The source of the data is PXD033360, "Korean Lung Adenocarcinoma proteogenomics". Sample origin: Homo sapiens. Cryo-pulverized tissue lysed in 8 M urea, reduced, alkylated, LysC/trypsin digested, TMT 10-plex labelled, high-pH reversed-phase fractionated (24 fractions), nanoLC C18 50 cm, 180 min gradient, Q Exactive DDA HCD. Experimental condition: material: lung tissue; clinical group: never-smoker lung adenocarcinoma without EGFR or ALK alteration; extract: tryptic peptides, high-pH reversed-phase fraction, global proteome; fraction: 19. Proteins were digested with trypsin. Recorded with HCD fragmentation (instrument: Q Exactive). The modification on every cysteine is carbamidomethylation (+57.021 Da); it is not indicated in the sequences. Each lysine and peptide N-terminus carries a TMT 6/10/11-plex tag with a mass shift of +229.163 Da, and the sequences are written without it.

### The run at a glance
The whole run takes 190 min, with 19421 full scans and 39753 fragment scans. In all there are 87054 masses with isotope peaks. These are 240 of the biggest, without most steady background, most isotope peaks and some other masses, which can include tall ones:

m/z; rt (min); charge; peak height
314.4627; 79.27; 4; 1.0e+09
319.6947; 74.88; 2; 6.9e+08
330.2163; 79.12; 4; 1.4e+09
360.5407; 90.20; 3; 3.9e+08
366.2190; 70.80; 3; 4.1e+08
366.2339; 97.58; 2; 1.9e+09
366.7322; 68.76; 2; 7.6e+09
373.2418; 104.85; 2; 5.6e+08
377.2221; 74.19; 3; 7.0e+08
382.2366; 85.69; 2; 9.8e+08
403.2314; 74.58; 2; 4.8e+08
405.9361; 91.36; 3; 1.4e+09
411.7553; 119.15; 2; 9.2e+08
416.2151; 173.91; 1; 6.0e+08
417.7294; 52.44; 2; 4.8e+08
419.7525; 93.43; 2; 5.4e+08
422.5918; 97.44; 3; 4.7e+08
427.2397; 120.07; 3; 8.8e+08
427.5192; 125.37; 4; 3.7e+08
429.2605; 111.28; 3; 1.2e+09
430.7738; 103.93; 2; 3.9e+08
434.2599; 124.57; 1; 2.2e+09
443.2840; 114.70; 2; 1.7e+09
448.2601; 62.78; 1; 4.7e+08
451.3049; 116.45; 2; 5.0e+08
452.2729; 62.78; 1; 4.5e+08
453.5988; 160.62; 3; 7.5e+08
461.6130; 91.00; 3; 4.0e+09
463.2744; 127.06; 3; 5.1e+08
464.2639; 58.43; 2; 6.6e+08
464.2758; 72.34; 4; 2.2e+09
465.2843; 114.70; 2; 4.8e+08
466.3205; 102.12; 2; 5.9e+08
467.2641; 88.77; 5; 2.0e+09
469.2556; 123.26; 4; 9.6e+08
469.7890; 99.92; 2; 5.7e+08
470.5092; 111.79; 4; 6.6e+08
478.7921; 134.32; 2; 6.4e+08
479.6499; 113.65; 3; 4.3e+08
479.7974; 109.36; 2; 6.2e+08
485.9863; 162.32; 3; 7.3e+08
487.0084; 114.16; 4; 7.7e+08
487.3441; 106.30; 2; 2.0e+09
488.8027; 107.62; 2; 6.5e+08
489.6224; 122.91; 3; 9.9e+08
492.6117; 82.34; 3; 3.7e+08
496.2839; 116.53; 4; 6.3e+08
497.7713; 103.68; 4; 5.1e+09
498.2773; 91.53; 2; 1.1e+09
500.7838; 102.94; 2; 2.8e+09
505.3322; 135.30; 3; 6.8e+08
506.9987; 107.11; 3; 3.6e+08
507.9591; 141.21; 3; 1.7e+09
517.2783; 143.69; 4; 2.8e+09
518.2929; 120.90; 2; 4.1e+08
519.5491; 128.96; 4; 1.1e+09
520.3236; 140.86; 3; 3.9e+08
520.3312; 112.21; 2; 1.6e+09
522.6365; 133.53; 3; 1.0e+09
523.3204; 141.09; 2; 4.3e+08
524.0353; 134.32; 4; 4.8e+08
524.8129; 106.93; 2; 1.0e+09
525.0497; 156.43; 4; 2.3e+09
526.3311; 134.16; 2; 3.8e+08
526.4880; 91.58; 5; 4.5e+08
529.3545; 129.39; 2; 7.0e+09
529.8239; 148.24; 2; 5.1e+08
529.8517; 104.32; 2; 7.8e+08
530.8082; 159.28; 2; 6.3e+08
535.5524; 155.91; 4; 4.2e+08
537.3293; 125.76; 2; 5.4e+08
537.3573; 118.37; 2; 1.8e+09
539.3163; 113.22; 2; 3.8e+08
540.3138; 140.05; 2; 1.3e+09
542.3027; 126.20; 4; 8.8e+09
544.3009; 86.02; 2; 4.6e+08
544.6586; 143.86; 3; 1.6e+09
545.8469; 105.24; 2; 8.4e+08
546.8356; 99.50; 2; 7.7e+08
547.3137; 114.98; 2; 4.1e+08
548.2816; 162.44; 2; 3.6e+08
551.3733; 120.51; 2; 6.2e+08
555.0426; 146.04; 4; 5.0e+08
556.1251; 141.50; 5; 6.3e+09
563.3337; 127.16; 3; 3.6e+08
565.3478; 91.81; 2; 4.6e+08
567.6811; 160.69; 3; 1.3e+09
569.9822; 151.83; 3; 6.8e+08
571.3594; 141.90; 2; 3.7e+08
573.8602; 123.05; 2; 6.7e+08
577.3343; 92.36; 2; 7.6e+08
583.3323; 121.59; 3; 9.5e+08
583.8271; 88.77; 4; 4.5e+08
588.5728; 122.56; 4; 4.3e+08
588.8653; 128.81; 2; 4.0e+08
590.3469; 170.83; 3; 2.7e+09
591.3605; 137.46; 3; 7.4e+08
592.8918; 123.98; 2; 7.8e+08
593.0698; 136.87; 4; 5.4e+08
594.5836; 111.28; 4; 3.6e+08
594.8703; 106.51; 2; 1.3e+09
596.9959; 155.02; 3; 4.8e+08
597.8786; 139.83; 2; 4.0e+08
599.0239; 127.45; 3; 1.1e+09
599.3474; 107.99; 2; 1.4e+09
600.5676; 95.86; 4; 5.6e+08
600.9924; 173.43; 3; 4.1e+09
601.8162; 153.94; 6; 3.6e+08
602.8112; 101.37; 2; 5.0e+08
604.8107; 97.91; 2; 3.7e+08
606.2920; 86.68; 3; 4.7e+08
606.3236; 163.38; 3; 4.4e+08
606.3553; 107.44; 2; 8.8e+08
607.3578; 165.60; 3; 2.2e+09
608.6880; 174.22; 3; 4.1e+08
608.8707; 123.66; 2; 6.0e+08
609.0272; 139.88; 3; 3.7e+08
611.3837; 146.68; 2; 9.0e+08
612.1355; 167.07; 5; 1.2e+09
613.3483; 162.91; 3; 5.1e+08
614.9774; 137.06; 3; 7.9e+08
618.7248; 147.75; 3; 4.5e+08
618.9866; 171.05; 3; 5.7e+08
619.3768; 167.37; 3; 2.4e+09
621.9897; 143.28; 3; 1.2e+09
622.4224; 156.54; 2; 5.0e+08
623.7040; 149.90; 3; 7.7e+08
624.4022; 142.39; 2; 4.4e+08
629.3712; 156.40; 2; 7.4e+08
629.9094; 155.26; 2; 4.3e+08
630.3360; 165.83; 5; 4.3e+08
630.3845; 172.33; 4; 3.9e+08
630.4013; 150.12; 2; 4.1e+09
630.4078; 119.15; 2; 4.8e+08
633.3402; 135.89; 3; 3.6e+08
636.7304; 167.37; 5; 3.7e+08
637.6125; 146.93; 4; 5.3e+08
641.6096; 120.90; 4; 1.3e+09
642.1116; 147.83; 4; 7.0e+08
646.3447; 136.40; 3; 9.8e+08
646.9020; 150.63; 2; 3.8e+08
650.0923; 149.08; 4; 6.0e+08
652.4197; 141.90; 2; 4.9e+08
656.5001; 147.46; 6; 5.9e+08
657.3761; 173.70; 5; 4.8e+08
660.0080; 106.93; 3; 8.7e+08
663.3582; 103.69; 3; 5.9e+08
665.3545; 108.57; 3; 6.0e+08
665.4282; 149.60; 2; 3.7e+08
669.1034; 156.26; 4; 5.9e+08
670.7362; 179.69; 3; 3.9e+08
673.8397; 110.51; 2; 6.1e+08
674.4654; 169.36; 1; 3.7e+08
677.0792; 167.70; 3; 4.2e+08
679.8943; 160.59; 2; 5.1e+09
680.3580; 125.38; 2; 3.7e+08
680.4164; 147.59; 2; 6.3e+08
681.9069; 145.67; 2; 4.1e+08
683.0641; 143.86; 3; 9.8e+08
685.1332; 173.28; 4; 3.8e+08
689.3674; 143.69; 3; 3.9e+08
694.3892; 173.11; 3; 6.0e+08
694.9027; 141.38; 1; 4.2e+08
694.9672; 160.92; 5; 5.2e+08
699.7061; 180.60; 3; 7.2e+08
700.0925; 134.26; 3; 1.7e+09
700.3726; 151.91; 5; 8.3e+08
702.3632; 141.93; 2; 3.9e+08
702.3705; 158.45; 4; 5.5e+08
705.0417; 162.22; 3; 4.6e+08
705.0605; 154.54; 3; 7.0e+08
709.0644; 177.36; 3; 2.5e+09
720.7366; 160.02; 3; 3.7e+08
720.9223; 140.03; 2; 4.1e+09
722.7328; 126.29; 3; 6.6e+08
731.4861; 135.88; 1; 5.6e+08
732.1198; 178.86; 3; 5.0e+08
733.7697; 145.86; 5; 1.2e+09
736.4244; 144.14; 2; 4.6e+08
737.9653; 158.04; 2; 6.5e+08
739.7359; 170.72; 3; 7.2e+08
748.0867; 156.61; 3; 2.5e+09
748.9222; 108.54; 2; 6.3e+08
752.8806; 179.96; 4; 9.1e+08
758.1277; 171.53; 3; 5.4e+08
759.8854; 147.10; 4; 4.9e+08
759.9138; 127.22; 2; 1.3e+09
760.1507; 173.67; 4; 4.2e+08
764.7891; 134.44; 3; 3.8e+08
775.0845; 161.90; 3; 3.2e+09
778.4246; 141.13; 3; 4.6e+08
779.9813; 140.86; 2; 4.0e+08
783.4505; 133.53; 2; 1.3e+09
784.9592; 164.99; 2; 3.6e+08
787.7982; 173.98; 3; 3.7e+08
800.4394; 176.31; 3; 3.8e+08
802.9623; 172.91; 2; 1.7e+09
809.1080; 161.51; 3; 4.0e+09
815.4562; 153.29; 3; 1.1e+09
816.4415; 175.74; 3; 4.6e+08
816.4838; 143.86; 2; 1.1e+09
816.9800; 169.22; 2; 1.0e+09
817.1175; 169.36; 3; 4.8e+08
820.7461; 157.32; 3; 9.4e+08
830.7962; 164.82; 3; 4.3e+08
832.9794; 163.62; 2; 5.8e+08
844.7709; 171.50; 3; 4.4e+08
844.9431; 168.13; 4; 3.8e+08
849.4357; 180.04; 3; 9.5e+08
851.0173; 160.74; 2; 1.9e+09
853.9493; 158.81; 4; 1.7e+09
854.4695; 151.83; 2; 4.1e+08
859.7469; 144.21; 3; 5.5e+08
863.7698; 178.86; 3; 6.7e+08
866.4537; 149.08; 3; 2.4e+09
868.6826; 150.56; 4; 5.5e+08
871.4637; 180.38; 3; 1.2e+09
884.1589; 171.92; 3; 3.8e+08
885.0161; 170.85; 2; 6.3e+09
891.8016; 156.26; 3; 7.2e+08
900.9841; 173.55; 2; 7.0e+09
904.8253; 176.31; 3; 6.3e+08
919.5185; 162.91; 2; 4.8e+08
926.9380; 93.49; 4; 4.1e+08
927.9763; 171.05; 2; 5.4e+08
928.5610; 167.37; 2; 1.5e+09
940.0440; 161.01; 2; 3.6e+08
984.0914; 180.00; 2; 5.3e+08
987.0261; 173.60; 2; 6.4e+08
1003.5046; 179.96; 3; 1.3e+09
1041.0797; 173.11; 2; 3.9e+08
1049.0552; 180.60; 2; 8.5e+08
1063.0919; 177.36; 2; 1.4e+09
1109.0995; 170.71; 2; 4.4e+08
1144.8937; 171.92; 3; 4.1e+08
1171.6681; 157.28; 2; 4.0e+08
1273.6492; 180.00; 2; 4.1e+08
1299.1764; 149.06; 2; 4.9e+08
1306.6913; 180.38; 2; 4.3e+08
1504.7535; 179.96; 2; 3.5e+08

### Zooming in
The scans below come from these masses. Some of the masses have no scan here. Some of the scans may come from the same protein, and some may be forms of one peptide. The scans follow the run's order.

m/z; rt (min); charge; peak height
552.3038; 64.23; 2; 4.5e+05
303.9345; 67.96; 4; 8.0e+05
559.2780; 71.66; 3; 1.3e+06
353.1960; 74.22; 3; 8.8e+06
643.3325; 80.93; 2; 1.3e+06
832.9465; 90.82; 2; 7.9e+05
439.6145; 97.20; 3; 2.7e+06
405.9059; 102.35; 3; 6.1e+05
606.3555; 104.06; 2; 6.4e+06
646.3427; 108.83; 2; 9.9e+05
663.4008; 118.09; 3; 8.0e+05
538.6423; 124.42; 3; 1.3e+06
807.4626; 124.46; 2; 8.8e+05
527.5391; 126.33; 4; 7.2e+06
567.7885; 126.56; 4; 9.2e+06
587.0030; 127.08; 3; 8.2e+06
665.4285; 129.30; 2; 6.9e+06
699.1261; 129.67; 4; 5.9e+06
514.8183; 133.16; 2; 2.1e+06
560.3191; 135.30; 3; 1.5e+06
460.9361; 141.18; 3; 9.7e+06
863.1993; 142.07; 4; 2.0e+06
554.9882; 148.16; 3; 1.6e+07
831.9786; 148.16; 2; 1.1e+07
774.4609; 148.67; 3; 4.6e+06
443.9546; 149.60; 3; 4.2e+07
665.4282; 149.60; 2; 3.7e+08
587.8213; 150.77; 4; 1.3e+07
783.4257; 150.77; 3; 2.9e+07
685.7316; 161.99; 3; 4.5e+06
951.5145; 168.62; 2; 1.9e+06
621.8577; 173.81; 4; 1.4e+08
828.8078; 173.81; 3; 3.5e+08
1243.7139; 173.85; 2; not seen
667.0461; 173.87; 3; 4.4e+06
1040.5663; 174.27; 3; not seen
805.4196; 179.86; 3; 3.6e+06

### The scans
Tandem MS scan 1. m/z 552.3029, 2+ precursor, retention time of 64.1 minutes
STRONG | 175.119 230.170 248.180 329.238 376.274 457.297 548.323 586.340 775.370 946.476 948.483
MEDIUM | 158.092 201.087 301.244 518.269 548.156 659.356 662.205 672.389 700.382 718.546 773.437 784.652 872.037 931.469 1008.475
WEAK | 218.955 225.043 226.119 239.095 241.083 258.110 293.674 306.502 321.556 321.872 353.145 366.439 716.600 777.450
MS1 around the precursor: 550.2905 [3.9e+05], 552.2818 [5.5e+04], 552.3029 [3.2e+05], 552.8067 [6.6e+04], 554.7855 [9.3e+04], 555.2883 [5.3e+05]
Ranked matches: {"VQENTQR": "65%"}
Source protein: Multimerin-2 (MMRN2, Q9H8L6), if the peptide is right
Peaks accounted for: 175.119 -> y1, 518.269 -> y4, 775.370 -> y6, 329.238 -> b1, 457.297 -> b2, 586.340 -> b3, 700.382 -> b4, 158.092 -> y1-NH3, 301.244 -> a1, 672.389 -> a4, 230.170 -> cleaved tag

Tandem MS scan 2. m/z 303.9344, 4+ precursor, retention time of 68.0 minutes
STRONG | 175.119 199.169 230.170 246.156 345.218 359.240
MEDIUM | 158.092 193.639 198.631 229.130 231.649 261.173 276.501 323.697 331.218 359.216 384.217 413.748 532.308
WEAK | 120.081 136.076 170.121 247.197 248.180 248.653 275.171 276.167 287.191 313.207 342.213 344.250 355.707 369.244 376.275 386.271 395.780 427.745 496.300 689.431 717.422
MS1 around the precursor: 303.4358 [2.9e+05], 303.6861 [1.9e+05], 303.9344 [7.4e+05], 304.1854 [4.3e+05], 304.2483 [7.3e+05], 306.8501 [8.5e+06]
Ranked matches: {"RYPAHLAR": "99%"}
Source protein: dCTP pyrophosphatase 1 (DCTPP1, Q9H773)
Peaks accounted for: 175.119 -> y1, 246.156 -> y2, 359.240 -> y3, 496.300 -> y4, 248.653 -> y4++, 386.271 -> b1, 193.639 -> b1++, 275.171 -> b2++, 323.697 -> b3++, 717.422 -> b4, 359.216 -> b4++, 427.745 -> b5++, 158.092 -> y1-NH3, 229.130 -> y2-NH3, 342.213 -> y3-NH3, 532.308 -> b2-NH3, 689.431 -> a4, 136.076 -> immonium Y, 230.170 -> cleaved tag

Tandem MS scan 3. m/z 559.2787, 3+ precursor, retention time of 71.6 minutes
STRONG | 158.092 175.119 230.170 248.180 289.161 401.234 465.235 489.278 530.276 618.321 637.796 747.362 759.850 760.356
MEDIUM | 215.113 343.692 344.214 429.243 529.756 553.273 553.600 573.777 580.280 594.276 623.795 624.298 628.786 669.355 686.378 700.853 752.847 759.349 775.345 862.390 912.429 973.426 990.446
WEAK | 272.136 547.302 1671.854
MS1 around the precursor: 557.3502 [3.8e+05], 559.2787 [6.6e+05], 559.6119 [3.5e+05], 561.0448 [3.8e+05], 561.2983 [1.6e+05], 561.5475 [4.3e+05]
Ranked matches: {"NGERQDEESLGGR": "99%"}
Source protein: Integrator complex subunit 2 (INTS2, Q9H0H0)
Peaks accounted for: 175.119 -> y1, 289.161 -> y3, 489.278 -> y5, 618.321 -> y6, 747.362 -> y7, 862.390 -> y8, 990.446 -> y9, 573.777 -> y10++, 344.214 -> b1, 401.234 -> b2, 530.276 -> b3, 686.378 -> b4, 343.692 -> b4++, 465.235 -> b6++, 529.756 -> b7++, 594.276 -> b8++, 637.796 -> b9++, 158.092 -> y1-NH3, 215.113 -> y2-NH3, 272.136 -> y3-NH3, 973.426 -> y9-NH3, 669.355 -> b4-NH3, 912.429 -> b6-NH3, 628.786 -> b9-H2O++, 553.273 -> precursor-H2O+++, 553.600 -> precursor-NH3+++, 230.170 -> cleaved tag

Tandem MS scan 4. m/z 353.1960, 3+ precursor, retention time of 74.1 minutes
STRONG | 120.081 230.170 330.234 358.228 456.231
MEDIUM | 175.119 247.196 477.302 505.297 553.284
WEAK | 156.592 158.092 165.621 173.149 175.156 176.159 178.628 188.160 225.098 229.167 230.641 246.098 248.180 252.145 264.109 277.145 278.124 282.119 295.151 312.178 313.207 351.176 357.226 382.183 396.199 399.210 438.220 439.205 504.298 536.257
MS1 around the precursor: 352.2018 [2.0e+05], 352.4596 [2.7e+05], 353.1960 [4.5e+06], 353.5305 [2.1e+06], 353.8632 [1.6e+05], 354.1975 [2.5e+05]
Ranked matches: {"QFPGSHR": "99%"}
Source protein: ER membrane protein complex subunit 2 (EMC2, Q15006)
Peaks accounted for: 175.119 -> y1, 312.178 -> y2, 156.592 -> y2++, 399.210 -> y3, 456.231 -> y4, 553.284 -> y5, 277.145 -> y5++, 358.228 -> b1, 505.297 -> b2, 158.092 -> y1-NH3, 295.151 -> y2-NH3, 382.183 -> y3-NH3, 438.220 -> y4-H2O, 439.205 -> y4-NH3, 536.257 -> y5-NH3, 330.234 -> a1, 477.302 -> a2, 225.098 -> internal SH, 264.109 -> internal GSH-H2O, 282.119 -> internal GSH, 120.081 -> immonium F, 230.170 -> cleaved tag

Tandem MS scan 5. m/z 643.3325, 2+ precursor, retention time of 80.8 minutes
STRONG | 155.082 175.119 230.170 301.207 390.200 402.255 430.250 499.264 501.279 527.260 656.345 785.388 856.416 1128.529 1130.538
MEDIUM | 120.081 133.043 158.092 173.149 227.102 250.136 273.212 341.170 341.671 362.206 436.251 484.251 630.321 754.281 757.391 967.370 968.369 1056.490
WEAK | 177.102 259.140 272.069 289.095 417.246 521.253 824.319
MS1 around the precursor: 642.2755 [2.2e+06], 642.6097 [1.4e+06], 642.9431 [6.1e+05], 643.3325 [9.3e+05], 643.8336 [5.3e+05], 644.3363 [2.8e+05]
Ranked matches: {"AEPEEPGATR": "99%"}
Source protein: Rho guanine nucleotide exchange factor 17 (ARHGEF17, Q96PE2)
Peaks accounted for: 175.119 -> y1, 501.279 -> y5, 630.321 -> y6, 856.416 -> y8, 301.207 -> b1, 430.250 -> b2, 656.345 -> b4, 785.388 -> b5, 158.092 -> y1-NH3, 259.140 -> y2-NH3, 484.251 -> y5-NH3, 273.212 -> a1, 402.255 -> a2, 757.391 -> a5, 155.082 -> internal PG, 227.102 -> internal EP, 230.170 -> cleaved tag

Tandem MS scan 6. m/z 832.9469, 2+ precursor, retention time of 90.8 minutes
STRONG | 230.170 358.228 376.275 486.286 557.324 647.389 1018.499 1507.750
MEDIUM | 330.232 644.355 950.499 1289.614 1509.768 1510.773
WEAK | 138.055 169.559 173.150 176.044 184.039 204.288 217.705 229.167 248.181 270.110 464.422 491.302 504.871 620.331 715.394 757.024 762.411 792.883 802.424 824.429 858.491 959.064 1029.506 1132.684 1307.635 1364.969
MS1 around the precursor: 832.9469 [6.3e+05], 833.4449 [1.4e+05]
Ranked matches: {"QQASASTDGVDK": "99%"}
Source protein: Transcriptional regulator ATRX (ATRX, P46100)
Peaks accounted for: 376.275 -> y1, 491.302 -> y2, 647.389 -> y4, 762.411 -> y5, 950.499 -> y7, 358.228 -> b1, 486.286 -> b2, 557.324 -> b3, 644.355 -> b4, 715.394 -> b5, 802.424 -> b6, 1018.499 -> b8, 1289.614 -> b11, 330.232 -> a1, 824.429 -> precursor-NH3++, 230.170 -> cleaved tag

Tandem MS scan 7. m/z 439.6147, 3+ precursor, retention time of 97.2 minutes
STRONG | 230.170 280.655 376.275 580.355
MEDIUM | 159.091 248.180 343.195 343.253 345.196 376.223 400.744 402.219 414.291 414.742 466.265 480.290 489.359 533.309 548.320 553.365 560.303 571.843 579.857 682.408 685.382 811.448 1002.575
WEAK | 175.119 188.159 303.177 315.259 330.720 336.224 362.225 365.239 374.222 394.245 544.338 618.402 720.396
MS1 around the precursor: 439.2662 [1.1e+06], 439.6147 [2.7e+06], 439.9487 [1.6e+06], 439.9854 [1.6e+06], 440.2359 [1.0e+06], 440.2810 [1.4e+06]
Ranked matches: {"IAREEIK": "85%", "LAREEIK": "10%"}
The sequence fits with Ile and with Leu.
Source protein: Cytochrome c oxidase assembly protein COX20, mitochondrial (COX20, Q5RI15) (or a close relative)
Peaks accounted for (top candidate): 376.275 -> y1, 489.359 -> y2, 618.402 -> y3, 374.222 -> y4++, 343.253 -> b1, 414.291 -> b2, 414.742 -> b5++, 553.365 -> b3-NH3, 682.408 -> b4-NH3, 811.448 -> b5-NH3, 315.259 -> a1, 230.170 -> cleaved tag

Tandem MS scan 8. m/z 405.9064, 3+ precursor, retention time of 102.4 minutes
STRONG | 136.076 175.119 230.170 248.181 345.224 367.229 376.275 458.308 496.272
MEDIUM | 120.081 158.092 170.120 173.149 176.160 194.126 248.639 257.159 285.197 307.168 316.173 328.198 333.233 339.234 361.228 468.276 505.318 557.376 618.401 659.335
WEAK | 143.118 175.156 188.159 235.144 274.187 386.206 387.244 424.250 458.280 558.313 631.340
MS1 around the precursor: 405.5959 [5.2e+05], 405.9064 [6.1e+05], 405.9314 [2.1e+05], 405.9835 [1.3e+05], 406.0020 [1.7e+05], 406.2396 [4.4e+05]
Ranked matches: {"HEYVLAVR": "99%"}
Source protein: Transcriptional regulator ATRX (ATRX, P46100)
Peaks accounted for: 175.119 -> y1, 274.187 -> y2, 345.224 -> y3, 458.308 -> y4, 557.376 -> y5, 367.229 -> b1, 496.272 -> b2, 248.639 -> b2++, 659.335 -> b3, 158.092 -> y1-NH3, 257.159 -> y2-NH3, 328.198 -> y3-NH3, 339.234 -> a1, 468.276 -> a2, 631.340 -> a3, 136.076 -> immonium Y, 230.170 -> cleaved tag

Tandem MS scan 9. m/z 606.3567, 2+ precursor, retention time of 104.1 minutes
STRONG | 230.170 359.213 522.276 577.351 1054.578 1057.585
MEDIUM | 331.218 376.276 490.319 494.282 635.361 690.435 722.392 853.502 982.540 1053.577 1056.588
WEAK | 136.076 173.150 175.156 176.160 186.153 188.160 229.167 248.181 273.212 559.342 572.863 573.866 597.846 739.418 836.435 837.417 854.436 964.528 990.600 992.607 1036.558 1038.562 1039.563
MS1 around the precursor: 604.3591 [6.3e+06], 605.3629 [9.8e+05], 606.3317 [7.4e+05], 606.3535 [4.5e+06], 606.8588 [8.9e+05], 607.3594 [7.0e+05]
Ranked matches: unknown

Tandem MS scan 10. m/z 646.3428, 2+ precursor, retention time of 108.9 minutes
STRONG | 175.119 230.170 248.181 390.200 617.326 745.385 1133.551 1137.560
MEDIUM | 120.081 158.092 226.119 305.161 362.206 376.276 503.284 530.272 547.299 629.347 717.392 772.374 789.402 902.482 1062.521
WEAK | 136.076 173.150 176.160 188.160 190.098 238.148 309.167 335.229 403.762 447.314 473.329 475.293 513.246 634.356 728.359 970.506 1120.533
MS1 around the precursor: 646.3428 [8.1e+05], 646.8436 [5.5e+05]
Ranked matches: {"CINQPQFR": "99%"}
Source protein: Elongation factor 1-gamma (EEF1G, P26641)
Peaks accounted for: 175.119 -> y1, 547.299 -> y4, 789.402 -> y6, 902.482 -> y7, 390.200 -> b1, 503.284 -> b2, 617.326 -> b3, 745.385 -> b4, 158.092 -> y1-NH3, 305.161 -> y2-NH3, 530.272 -> y4-NH3, 772.374 -> y6-NH3, 728.359 -> b4-NH3, 362.206 -> a1, 475.293 -> a2, 717.392 -> a4, 226.119 -> internal QP, 120.081 -> immonium F, 230.170 -> cleaved tag

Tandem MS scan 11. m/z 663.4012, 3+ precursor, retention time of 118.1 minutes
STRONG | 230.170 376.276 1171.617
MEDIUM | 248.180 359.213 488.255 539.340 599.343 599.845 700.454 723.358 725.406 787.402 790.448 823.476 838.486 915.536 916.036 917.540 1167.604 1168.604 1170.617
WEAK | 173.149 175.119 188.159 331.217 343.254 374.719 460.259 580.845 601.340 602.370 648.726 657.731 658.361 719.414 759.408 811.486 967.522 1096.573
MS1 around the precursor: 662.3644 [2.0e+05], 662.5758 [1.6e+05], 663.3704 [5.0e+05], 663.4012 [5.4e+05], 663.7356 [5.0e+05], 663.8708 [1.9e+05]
Ranked matches: {"LTSTSAITRQPNIK": "90%"}
Source protein: Phosphofurin acidic cluster sorting protein 1 (PACS1, Q6VY07)
Peaks accounted for: 376.276 -> y1, 700.454 -> y4, 823.476 -> y13++, 343.254 -> b1, 719.414 -> b5, 790.448 -> b6, 580.845 -> b9++, 811.486 -> y5-NH3, 657.731 -> precursor-NH3+++, 230.170 -> cleaved tag

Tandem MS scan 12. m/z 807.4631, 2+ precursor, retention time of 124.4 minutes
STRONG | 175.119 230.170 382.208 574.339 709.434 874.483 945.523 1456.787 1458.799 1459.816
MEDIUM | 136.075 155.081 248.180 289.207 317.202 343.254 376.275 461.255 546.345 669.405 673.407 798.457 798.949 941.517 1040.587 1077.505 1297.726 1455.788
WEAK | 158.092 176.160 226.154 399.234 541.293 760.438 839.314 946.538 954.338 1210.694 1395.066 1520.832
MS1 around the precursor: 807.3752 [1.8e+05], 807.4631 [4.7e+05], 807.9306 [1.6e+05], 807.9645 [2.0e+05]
Ranked matches: {"SSGLVSNAPGVQIR": "99%"}
Source protein: Phosphatidylcholine-sterol acyltransferase (LCAT, P04180)
Peaks accounted for: 175.119 -> y1, 669.405 -> y6, 941.517 -> y9, 1040.587 -> y10, 1210.694 -> y12, 1297.726 -> y13, 317.202 -> b1, 461.255 -> b3, 574.339 -> b4, 673.407 -> b5, 760.438 -> b6, 874.483 -> b7, 945.523 -> b8, 158.092 -> y1-NH3, 399.234 -> y3-NH3, 289.207 -> a1, 546.345 -> a4, 798.457 -> precursor-H2O++, 798.949 -> precursor-NH3++, 155.081 -> internal PG, 382.208 -> internal PGVQ, 230.170 -> cleaved tag

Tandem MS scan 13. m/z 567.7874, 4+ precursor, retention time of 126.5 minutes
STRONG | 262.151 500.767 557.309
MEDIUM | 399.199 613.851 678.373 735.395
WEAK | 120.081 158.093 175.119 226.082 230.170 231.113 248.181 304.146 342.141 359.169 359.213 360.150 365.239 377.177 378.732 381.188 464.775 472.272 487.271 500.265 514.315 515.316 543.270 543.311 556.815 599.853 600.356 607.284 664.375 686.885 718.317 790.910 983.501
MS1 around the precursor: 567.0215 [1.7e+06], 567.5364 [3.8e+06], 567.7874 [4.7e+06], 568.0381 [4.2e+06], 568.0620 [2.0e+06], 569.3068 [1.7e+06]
Ranked matches: {"EQIREDILENQFM(ox)DSR": "90%"}
Source protein: Glutathione S-transferase Mu 2 (GSTM2, P28161)
Peaks accounted for: 175.119 -> y1, 262.151 -> y2, 377.177 -> y3, 359.213 -> b1, 487.271 -> b2, 600.356 -> b3, 378.732 -> b4++, 500.767 -> b6++, 557.309 -> b7++, 613.851 -> b8++, 678.373 -> b9++, 735.395 -> b10++, 158.093 -> y1-NH3, 359.169 -> y3-H2O, 360.150 -> y3-NH3, 607.284 -> y5-CH4SO, 983.501 -> b6-NH3, 790.910 -> b11-NH3++, 120.081 -> immonium F, 230.170 -> cleaved tag

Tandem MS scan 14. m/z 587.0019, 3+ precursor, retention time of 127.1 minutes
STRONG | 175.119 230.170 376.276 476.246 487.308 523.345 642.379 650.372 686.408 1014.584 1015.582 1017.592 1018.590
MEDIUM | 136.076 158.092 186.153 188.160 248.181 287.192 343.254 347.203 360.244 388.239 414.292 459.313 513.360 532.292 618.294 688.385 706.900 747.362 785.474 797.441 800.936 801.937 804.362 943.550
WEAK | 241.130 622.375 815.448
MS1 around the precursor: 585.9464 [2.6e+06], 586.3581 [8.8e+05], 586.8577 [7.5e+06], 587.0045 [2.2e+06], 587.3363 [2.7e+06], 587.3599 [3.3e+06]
Ranked matches: {"LAVTRLEGVDEATR": "99%"}
Source protein: NADPH:adrenodoxin oxidoreductase, mitochondrial (FDXR, P22570)
Peaks accounted for: 175.119 -> y1, 347.203 -> y3, 476.246 -> y4, 747.362 -> y7, 343.254 -> b1, 414.292 -> b2, 513.360 -> b3, 642.379 -> b10++, 706.900 -> b11++, 158.092 -> y1-NH3, 230.170 -> cleaved tag

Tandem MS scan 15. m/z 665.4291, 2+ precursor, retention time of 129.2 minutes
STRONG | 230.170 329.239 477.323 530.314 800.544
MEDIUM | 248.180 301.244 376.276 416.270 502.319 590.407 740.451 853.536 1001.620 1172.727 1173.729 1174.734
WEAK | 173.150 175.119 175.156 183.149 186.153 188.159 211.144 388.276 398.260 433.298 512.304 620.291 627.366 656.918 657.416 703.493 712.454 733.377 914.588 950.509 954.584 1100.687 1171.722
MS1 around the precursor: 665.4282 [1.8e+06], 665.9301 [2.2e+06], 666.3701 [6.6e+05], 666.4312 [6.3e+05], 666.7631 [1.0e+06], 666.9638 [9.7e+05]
Ranked matches: {"VSRAPITK": "90%"}
Source protein: Titin (TTN, Q8WZ42)
Peaks accounted for: 376.276 -> y1, 477.323 -> y2, 590.407 -> y3, 914.588 -> y6, 1001.620 -> y7, 329.239 -> b1, 416.270 -> b2, 740.451 -> b5, 853.536 -> b6, 954.584 -> b7, 398.260 -> b2-H2O, 301.244 -> a1, 388.276 -> a2, 656.918 -> precursor-NH3++, 183.149 -> internal PI-CO, 211.144 -> internal PI, 230.170 -> cleaved tag, 657.416 -> precursor-NH3++ isotope

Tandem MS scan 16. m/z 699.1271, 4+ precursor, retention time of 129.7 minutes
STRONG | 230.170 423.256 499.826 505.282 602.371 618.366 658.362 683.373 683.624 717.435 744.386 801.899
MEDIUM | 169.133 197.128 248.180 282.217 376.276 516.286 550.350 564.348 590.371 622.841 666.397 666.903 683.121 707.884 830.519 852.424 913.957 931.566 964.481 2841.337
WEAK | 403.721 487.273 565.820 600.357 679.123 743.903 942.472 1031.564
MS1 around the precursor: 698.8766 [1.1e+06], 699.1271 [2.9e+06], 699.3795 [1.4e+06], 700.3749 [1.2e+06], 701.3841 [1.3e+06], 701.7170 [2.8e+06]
Ranked matches: {"STSIVIM(ox)LTDGDANVGESRPEK": "90%"}
Source protein: Inter-alpha-trypsin inhibitor heavy chain H3 (ITIH3, Q06033)
Peaks accounted for: 376.276 -> y1, 602.371 -> y3, 423.256 -> y5++, 1031.564 -> y7, 516.286 -> y7++, 565.820 -> y8++, 622.841 -> y9++, 658.362 -> y10++, 744.386 -> y12++, 801.899 -> y13++, 852.424 -> y14++, 505.282 -> b3, 618.366 -> b4, 717.435 -> b5, 830.519 -> b6, 487.273 -> b3-H2O, 600.357 -> b4-H2O, 590.371 -> a4, 683.121 -> precursor-CH4SO++++, 230.170 -> cleaved tag, 683.373 -> precursor-CH4SO++++ isotope, 683.624 -> precursor-CH4SO++++ 2nd isotope

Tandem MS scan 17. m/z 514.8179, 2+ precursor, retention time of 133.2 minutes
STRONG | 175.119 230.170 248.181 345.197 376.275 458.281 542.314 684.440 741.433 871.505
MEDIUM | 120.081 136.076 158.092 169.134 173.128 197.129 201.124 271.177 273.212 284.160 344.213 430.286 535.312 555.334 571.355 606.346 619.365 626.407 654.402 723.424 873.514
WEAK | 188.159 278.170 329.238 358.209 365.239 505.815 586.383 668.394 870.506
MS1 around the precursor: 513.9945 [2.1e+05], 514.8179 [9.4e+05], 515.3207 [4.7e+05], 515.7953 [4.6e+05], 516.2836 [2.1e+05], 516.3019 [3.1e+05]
Ranked matches: {"DLPVSLR": "99%"}
Source protein: Angiotensin-converting enzyme (ACE, P12821)
Peaks accounted for: 175.119 -> y1, 571.355 -> y5, 684.440 -> y6, 345.197 -> b1, 458.281 -> b2, 555.334 -> b3, 654.402 -> b4, 741.433 -> b5, 158.092 -> y1-NH3, 271.177 -> y2-NH3, 358.209 -> y3-NH3, 723.424 -> b5-H2O, 430.286 -> a2, 626.407 -> a4, 505.815 -> precursor-H2O++, 169.134 -> internal PV-CO, 173.128 -> internal SL-CO, 197.129 -> internal PV, 201.124 -> internal SL, 284.160 -> internal PVS, 230.170 -> cleaved tag

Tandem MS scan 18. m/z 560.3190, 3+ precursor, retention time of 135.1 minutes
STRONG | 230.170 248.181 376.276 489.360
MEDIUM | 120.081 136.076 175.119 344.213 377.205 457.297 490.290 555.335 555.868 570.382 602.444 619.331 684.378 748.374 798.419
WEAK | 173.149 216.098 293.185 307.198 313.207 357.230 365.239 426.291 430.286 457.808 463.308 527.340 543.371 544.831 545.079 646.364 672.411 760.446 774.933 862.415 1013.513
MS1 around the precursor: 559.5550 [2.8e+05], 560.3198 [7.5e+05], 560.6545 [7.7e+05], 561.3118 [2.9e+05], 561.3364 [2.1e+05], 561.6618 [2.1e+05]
Ranked matches: {"M(ox)LEENTNILK": "99%"}
Source protein: Tropomodulin-3 (TMOD3, Q9NYL9)
Peaks accounted for: 376.276 -> y1, 489.360 -> y2, 602.444 -> y3, 377.205 -> b1, 490.290 -> b2, 619.331 -> b3, 748.374 -> b4, 862.415 -> b5, 426.291 -> b2-CH4SO, 555.335 -> b3-CH4SO, 684.378 -> b4-CH4SO, 798.419 -> b5-CH4SO, 1013.513 -> b7-CH4SO, 230.170 -> cleaved tag

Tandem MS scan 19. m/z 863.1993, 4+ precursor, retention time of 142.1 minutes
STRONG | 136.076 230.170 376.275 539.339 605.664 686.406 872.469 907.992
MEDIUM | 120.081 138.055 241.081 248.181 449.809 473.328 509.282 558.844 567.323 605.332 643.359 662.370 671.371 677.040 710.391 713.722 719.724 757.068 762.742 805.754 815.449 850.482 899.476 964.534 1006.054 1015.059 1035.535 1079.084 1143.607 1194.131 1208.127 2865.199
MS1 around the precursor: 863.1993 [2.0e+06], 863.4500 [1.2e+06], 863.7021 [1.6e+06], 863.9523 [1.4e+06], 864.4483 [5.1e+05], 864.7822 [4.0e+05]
Ranked matches: {"TKPIW(diox)TRNPDDITQEEYGEFYK": "90%"}
Source protein: Heat shock protein HSP 90-beta (HSP90AB1, P08238)
Peaks accounted for: 376.275 -> y1, 539.339 -> y2, 686.406 -> y3, 815.449 -> y4, 872.469 -> y5, 1035.535 -> y6, 449.809 -> b4++, 558.844 -> b5++, 850.482 -> b10++, 567.323 -> b10+++, 907.992 -> b11++, 605.664 -> b11+++, 964.534 -> b12++, 643.359 -> b12+++, 1015.059 -> b13++, 677.040 -> b13+++, 1079.084 -> b14++, 719.724 -> b14+++, 1143.607 -> b15++, 762.742 -> b15+++, 1208.127 -> b16++, 805.754 -> b16+++, 899.476 -> b11-NH3++, 1006.054 -> b13-H2O++, 120.081 -> immonium F, 136.076 -> immonium Y, 230.170 -> cleaved tag

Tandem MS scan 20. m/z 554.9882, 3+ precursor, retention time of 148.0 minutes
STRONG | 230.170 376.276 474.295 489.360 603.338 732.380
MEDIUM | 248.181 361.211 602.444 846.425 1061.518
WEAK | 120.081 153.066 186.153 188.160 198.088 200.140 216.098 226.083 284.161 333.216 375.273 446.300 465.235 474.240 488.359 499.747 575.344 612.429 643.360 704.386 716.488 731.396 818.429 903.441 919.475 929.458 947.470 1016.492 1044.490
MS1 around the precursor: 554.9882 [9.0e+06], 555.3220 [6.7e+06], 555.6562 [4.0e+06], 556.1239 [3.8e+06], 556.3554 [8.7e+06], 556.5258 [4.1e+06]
Relative to scan 18, the neutral mass is about 15.99 Da lighter. Recurring here: that scan's y1, y2 and y3. Shifted by that mass: scan 18's b1 to 361.211, b2 to 474.295, b3 to 603.338, b4 to 732.380, b5 to 846.425.
Ranked matches: {"MLEENTNILK": "99%"}
Source protein: Tropomodulin-3 (TMOD3, Q9NYL9)
Peaks accounted for: 376.276 -> y1, 489.360 -> y2, 602.444 -> y3, 716.488 -> y4, 361.211 -> b1, 474.295 -> b2, 603.338 -> b3, 732.380 -> b4, 846.425 -> b5, 947.470 -> b6, 1061.518 -> b7, 643.360 -> y9-NH3++, 929.458 -> b6-H2O, 1044.490 -> b7-NH3, 333.216 -> a1, 446.300 -> a2, 575.344 -> a3, 704.386 -> a4, 818.429 -> a5, 919.475 -> a6, 198.088 -> internal NT-H2O, 216.098 -> internal NT, 230.170 -> cleaved tag

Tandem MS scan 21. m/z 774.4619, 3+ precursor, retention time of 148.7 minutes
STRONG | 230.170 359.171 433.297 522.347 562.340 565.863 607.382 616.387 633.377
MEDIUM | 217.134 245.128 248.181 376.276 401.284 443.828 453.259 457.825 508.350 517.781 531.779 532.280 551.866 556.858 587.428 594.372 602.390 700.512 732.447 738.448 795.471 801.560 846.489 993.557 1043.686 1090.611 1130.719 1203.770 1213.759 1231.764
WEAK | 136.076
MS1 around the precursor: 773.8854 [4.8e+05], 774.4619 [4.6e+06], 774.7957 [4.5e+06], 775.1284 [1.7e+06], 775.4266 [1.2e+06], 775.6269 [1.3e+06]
Ranked matches: {"KLTIESTPFNVAEGK": "99%"}
Source protein: Cell adhesion molecule CEACAM5 (CEACAM5, P06731) (or a close relative)
Peaks accounted for: 376.276 -> y1, 433.297 -> y2, 562.340 -> y3, 633.377 -> y4, 732.447 -> y5, 846.489 -> y6, 993.557 -> y7, 1090.611 -> y8, 587.428 -> b1, 700.512 -> b2, 801.560 -> b3, 401.284 -> b3++, 457.825 -> b4++, 1043.686 -> b5, 522.347 -> b5++, 1130.719 -> b6, 565.863 -> b6++, 1231.764 -> b7, 616.387 -> b7++, 738.448 -> b9++, 795.471 -> b10++, 556.858 -> b6-H2O++, 1213.759 -> b7-H2O, 607.382 -> b7-H2O++, 1203.770 -> a7, 217.134 -> internal PF-CO, 245.128 -> internal PF, 359.171 -> internal PFN, 230.170 -> cleaved tag

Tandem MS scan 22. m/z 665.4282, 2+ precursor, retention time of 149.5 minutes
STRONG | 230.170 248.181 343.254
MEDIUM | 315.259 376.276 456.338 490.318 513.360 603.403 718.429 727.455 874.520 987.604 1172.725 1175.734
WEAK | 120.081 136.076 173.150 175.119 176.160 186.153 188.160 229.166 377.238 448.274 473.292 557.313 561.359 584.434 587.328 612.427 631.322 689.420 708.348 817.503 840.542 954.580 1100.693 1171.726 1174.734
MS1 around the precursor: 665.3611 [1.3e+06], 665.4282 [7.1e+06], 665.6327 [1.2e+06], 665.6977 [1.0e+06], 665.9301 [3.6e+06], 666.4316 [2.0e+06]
Ranked matches: {"IIGVDINK": "99%"}
Source protein: Alcohol dehydrogenase class-3 (ADH5, P11766)
Peaks accounted for: 376.276 -> y1, 490.318 -> y2, 603.403 -> y3, 718.429 -> y4, 817.503 -> y5, 874.520 -> y6, 987.604 -> y7, 343.254 -> b1, 456.338 -> b2, 513.360 -> b3, 612.427 -> b4, 727.455 -> b5, 840.542 -> b6, 954.580 -> b7, 473.292 -> y2-NH3, 315.259 -> a1, 584.434 -> a4, 230.170 -> cleaved tag

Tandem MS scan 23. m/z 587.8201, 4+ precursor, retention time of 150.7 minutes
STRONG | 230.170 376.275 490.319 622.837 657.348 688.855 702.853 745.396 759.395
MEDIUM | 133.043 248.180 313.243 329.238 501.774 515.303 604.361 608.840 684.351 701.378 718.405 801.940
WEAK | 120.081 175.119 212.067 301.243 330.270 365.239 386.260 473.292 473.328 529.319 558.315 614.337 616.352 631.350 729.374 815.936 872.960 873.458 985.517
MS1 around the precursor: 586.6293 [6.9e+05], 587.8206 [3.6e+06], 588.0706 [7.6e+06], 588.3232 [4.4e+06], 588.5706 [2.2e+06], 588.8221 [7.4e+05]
Ranked matches: {"VGETETRLECLLNNNK": "99%"}
Source protein: DDB1- and CUL4-associated factor 7 (DCAF7, P61962)
Peaks accounted for: 376.275 -> y1, 490.319 -> y2, 604.361 -> y3, 718.405 -> y4, 329.238 -> b1, 386.260 -> b2, 515.303 -> b3, 616.352 -> b4, 745.396 -> b5, 501.774 -> b7++, 558.315 -> b8++, 622.837 -> b9++, 702.853 -> b10++, 759.395 -> b11++, 815.936 -> b12++, 872.960 -> b13++, 473.292 -> y2-NH3, 701.378 -> y4-NH3, 985.517 -> b7-NH3, 301.243 -> a1, 133.043 -> immonium C(cam), 230.170 -> cleaved tag, 873.458 -> b13++ isotope

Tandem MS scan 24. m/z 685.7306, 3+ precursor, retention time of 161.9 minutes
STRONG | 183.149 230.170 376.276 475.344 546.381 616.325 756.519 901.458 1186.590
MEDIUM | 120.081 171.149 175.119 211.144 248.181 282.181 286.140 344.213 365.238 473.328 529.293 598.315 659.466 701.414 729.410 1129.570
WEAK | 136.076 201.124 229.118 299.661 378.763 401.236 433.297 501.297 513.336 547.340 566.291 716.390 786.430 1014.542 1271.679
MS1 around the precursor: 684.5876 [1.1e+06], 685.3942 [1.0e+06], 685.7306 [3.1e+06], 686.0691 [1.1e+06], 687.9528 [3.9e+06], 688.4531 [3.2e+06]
Ranked matches: {"NGQSLGDLDGIPIAVK": "99%"}
Source protein: Glutamyl-tRNA(Gln) amidotransferase subunit A, mitochondrial (QRSL1, Q9H0R6)
Peaks accounted for: 376.276 -> y1, 475.344 -> y2, 546.381 -> y3, 659.466 -> y4, 756.519 -> y5, 378.763 -> y5++, 344.213 -> b1, 401.236 -> b2, 529.293 -> b3, 616.325 -> b4, 729.410 -> b5, 786.430 -> b6, 901.458 -> b7, 1014.542 -> b8, 1129.570 -> b9, 1186.590 -> b10, 598.315 -> b4-H2O, 501.297 -> a3, 701.414 -> a5, 183.149 -> internal IP-CO, 201.124 -> internal SL, 211.144 -> internal IP, 229.118 -> internal DL, 282.181 -> internal PIA, 286.140 -> internal LGD, 230.170 -> cleaved tag

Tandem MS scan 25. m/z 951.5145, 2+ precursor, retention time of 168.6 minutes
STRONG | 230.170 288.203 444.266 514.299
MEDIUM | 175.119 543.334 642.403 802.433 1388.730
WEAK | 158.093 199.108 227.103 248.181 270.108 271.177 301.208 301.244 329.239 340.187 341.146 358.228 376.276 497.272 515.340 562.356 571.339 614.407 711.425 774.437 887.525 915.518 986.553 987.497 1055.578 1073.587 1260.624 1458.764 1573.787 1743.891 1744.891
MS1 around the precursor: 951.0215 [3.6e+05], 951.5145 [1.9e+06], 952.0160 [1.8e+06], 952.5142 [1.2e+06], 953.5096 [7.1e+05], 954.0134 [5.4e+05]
Ranked matches: {"VDVVCLASLSDPELR": "99%"}
Source protein: Integrator complex subunit 2 (INTS2, Q9H0H0)
Peaks accounted for: 175.119 -> y1, 288.203 -> y2, 514.299 -> y4, 1260.624 -> y11, 1458.764 -> y13, 1573.787 -> y14, 329.239 -> b1, 444.266 -> b2, 543.334 -> b3, 642.403 -> b4, 802.433 -> b5, 915.518 -> b6, 986.553 -> b7, 1073.587 -> b8, 1388.730 -> b11, 158.093 -> y1-NH3, 271.177 -> y2-NH3, 497.272 -> y4-NH3, 1055.578 -> b8-H2O, 301.244 -> a1, 515.340 -> a3, 614.407 -> a4, 774.437 -> a5, 887.525 -> a6, 199.108 -> internal PE-CO, 227.103 -> internal PE, 340.187 -> internal PEL, 230.170 -> cleaved tag

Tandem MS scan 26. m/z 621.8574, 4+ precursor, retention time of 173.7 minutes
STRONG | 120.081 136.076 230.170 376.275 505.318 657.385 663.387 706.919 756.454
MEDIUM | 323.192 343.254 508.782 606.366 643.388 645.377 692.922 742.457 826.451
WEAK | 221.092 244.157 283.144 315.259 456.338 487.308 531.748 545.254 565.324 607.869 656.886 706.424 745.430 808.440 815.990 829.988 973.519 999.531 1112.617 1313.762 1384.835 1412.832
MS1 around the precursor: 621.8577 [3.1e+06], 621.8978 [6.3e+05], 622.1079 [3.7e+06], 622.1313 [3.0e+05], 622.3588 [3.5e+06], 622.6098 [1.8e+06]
Ranked matches: {"IISSDRDLLAVVFYGTEK": "99%"}
Source protein: X-ray repair cross-complementing protein 6 (XRCC6, P12956)
Peaks accounted for: 376.275 -> y1, 505.318 -> y2, 606.366 -> y3, 663.387 -> y4, 826.451 -> y5, 973.519 -> y6, 343.254 -> b1, 456.338 -> b2, 745.430 -> b5, 508.782 -> b7++, 565.324 -> b8++, 1313.762 -> b10, 657.385 -> b10++, 1412.832 -> b11, 706.919 -> b11++, 756.454 -> b12++, 829.988 -> b13++, 487.308 -> y2-H2O, 244.157 -> y2-H2O++, 645.377 -> y4-H2O, 323.192 -> y4-H2O++, 808.440 -> y5-H2O, 999.531 -> b7-NH3, 1112.617 -> b8-NH3, 315.259 -> a1, 1384.835 -> a11, 221.092 -> internal YG, 120.081 -> immonium F, 136.076 -> immonium Y, 230.170 -> cleaved tag

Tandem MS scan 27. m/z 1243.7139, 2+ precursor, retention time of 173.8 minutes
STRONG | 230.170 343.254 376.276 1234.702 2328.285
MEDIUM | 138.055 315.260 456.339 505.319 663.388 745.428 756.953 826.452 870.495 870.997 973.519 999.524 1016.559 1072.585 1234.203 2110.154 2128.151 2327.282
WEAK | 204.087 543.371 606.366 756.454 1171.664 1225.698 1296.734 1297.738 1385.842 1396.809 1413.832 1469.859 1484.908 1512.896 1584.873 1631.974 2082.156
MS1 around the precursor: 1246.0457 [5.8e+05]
Ranked matches: {"IISSDRDLLAVVFYGTEK selected as M+2": "99%"}
Source protein: X-ray repair cross-complementing protein 6 (XRCC6, P12956)
Peaks accounted for: 376.276 -> y1, 505.319 -> y2, 606.366 -> y3, 663.388 -> y4, 826.452 -> y5, 973.519 -> y6, 1072.585 -> y7, 1171.664 -> y8, 870.495 -> y13++, 343.254 -> b1, 456.339 -> b2, 543.371 -> b3, 745.428 -> b5, 1016.559 -> b7, 756.454 -> b12++, 999.524 -> b7-NH3, 1225.698 -> b9-NH3, 1296.734 -> b10-NH3, 315.260 -> a1, 1234.203 -> precursor-NH3++, 230.170 -> cleaved tag, 756.953 -> b12++ isotope, 870.997 -> y13++ isotope, 1234.702 -> precursor-NH3++ isotope, 1297.738 -> b10-NH3 isotope

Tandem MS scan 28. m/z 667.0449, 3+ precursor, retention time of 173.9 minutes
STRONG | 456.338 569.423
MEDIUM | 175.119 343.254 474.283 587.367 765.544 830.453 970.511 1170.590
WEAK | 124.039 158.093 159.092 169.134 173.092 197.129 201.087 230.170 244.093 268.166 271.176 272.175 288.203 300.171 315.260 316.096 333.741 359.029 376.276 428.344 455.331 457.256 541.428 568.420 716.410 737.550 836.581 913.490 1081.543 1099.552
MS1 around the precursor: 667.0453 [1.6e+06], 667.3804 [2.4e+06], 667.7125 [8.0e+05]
Ranked matches: {"LLIPVAEGM(ox)NEIWLR": "99%"}
Source protein: Fermitin family homolog 2 (FERMT2, Q96AC1)
Peaks accounted for: 175.119 -> y1, 288.203 -> y2, 474.283 -> y3, 587.367 -> y4, 716.410 -> y5, 830.453 -> y6, 343.254 -> b1, 456.338 -> b2, 569.423 -> b3, 765.544 -> b5, 836.581 -> b6, 158.093 -> y1-NH3, 271.176 -> y2-NH3, 457.256 -> y3-NH3, 913.490 -> y7-CH4SO, 970.511 -> y8-CH4SO, 1099.552 -> y9-CH4SO, 1170.590 -> y10-CH4SO, 315.260 -> a1, 428.344 -> a2, 541.428 -> a3, 737.550 -> a5, 169.134 -> internal PV-CO, 173.092 -> internal AE-CO, 197.129 -> internal PV, 201.087 -> internal AE, 244.093 -> internal NE, 268.166 -> internal PVA, 272.175 -> internal IW-CO, 300.171 -> internal IW, 159.092 -> immonium W, 230.170 -> cleaved tag

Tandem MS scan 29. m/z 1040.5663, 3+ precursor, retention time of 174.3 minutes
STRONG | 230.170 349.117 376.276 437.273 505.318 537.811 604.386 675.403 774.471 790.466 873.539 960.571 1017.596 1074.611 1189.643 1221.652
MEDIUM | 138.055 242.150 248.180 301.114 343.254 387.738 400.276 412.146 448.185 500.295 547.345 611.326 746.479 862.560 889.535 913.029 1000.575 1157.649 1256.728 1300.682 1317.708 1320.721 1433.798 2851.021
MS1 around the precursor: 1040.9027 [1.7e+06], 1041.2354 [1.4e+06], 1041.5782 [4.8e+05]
Ranked matches: {"GLFQVVSGGM(ox)VLQLQQGDQVWVEK": "98%"}
Source protein: Complement C1q subcomponent subunit A (C1QA, P02745)
Peaks accounted for: 376.276 -> y1, 505.318 -> y2, 604.386 -> y3, 790.466 -> y4, 889.535 -> y5, 1189.643 -> y8, 1317.708 -> y9, 400.276 -> b2, 547.345 -> b3, 675.403 -> b4, 774.471 -> b5, 873.539 -> b6, 960.571 -> b7, 1017.596 -> b8, 1074.611 -> b9, 1221.652 -> b10, 1320.721 -> b11, 1433.798 -> b12, 500.295 -> y6-H2O++, 1300.682 -> y9-NH3, 1000.575 -> b8-NH3, 1157.649 -> b10-CH4SO, 1256.728 -> b11-CH4SO, 746.479 -> a5, 242.150 -> internal LQ, 301.114 -> internal QGD, 349.117 -> internal SGGM(ox), 230.170 -> cleaved tag

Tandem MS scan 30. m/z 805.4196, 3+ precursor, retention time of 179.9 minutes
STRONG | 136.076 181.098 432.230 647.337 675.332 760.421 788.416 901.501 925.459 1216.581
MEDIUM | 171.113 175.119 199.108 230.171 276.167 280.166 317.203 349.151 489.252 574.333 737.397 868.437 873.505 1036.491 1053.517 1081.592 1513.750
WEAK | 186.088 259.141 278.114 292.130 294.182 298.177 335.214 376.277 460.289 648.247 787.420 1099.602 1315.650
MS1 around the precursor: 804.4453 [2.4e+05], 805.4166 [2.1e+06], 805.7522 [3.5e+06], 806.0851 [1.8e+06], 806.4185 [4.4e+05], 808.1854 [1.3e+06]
Ranked matches: {"SN(deam)GWILPTVYQGMYNAITR": "99%"}
Source protein: Aldo-keto reductase family 7 member A3 (AKR7A3, O95154)
Peaks accounted for: 175.119 -> y1, 276.167 -> y2, 460.289 -> y4, 574.333 -> y5, 737.397 -> y6, 868.437 -> y7, 925.459 -> y8, 1053.517 -> y9, 1216.581 -> y10, 1315.650 -> y11, 1513.750 -> y13, 317.203 -> b1, 432.230 -> b2, 489.252 -> b3, 675.332 -> b4, 788.416 -> b5, 901.501 -> b6, 1099.602 -> b8, 259.141 -> y2-NH3, 1036.491 -> y9-NH3, 1081.592 -> b8-H2O, 647.337 -> a4, 760.421 -> a5, 873.505 -> a6, 171.113 -> internal PT-CO, 181.098 -> internal PT-H2O, 186.088 -> internal QG, 199.108 -> internal PT, 278.114 -> internal YN, 280.166 -> internal PTV-H2O, 292.130 -> internal YQ, 298.177 -> internal PTV, 349.151 -> internal YQG, 136.076 -> immonium Y, 230.171 -> cleaved tag

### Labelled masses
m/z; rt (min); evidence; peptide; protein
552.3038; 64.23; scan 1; VQENTQR (uncertain); MMRN2, if the peptide is right
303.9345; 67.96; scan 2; RYPAHLAR; DCTPP1
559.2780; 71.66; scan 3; NGERQDEESLGGR; INTS2
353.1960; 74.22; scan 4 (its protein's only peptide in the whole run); QFPGSHR; EMC2 (rests on one peptide)
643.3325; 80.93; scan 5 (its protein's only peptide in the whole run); AEPEEPGATR; ARHGEF17 (rests on one peptide)
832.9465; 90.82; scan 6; QQASASTDGVDK; ATRX
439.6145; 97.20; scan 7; IAREEIK; COX20 (or a close relative)
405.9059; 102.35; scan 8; HEYVLAVR; ATRX
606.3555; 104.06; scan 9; unknown; -
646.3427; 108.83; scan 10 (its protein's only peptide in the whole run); CINQPQFR; EEF1G (rests on one peptide)
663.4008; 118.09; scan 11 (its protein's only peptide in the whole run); LTSTSAITRQPNIK; PACS1 (rests on one peptide)
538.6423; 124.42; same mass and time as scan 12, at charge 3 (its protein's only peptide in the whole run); SSGLVSNAPGVQIR; LCAT (rests on one peptide)
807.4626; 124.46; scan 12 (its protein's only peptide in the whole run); SSGLVSNAPGVQIR; LCAT (rests on one peptide)
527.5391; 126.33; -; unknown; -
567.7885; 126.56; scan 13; EQIREDILENQFM(ox)DSR; GSTM2
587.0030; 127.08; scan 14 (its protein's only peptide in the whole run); LAVTRLEGVDEATR; FDXR (rests on one peptide)
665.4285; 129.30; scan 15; VSRAPITK; TTN
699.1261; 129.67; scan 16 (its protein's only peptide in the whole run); STSIVIM(ox)LTDGDANVGESRPEK; ITIH3 (rests on one peptide)
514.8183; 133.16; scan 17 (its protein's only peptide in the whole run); DLPVSLR; ACE (rests on one peptide)
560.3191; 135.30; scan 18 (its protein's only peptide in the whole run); M(ox)LEENTNILK; TMOD3 (rests on one peptide)
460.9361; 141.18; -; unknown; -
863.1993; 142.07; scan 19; TKPIW(diox)TRNPDDITQEEYGEFYK; HSP90AB1
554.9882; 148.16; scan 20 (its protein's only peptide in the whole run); MLEENTNILK; TMOD3 (rests on one peptide)
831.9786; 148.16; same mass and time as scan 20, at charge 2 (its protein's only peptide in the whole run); MLEENTNILK; TMOD3 (rests on one peptide)
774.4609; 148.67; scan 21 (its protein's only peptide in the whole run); KLTIESTPFNVAEGK; CEACAM5 (or a close relative) (rests on one peptide)
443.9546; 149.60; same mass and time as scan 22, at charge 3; IIGVDINK; ADH5
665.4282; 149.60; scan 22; IIGVDINK; ADH5
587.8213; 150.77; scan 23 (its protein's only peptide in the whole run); VGETETRLECLLNNNK; DCAF7 (rests on one peptide)
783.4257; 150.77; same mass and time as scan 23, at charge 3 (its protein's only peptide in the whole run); VGETETRLECLLNNNK; DCAF7 (rests on one peptide)
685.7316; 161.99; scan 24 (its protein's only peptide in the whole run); NGQSLGDLDGIPIAVK; QRSL1 (rests on one peptide)
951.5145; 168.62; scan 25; VDVVCLASLSDPELR; INTS2
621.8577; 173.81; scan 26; IISSDRDLLAVVFYGTEK; XRCC6
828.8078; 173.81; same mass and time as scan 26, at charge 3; IISSDRDLLAVVFYGTEK; XRCC6
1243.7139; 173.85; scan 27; IISSDRDLLAVVFYGTEK selected as M+2; XRCC6
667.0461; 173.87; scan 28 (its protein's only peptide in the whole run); LLIPVAEGM(ox)NEIWLR; FERMT2 (rests on one peptide)
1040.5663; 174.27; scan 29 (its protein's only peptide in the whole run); GLFQVVSGGM(ox)VLQLQQGDQVWVEK; C1QA (rests on one peptide)
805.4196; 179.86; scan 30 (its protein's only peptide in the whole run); SN(deam)GWILPTVYQGMYNAITR; AKR7A3 (rests on one peptide)

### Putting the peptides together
- Scans 3 and 25: 2 peptides of Integrator complex subunit 2 (INTS2, Q9H0H0). These scans cover residues 29-43 and 232-244 of its 1204 residues.
- Scans 6 and 8: 2 peptides of Transcriptional regulator ATRX (ATRX, P46100). These scans cover residues 912-923 and 1831-1838 of its 2492 residues.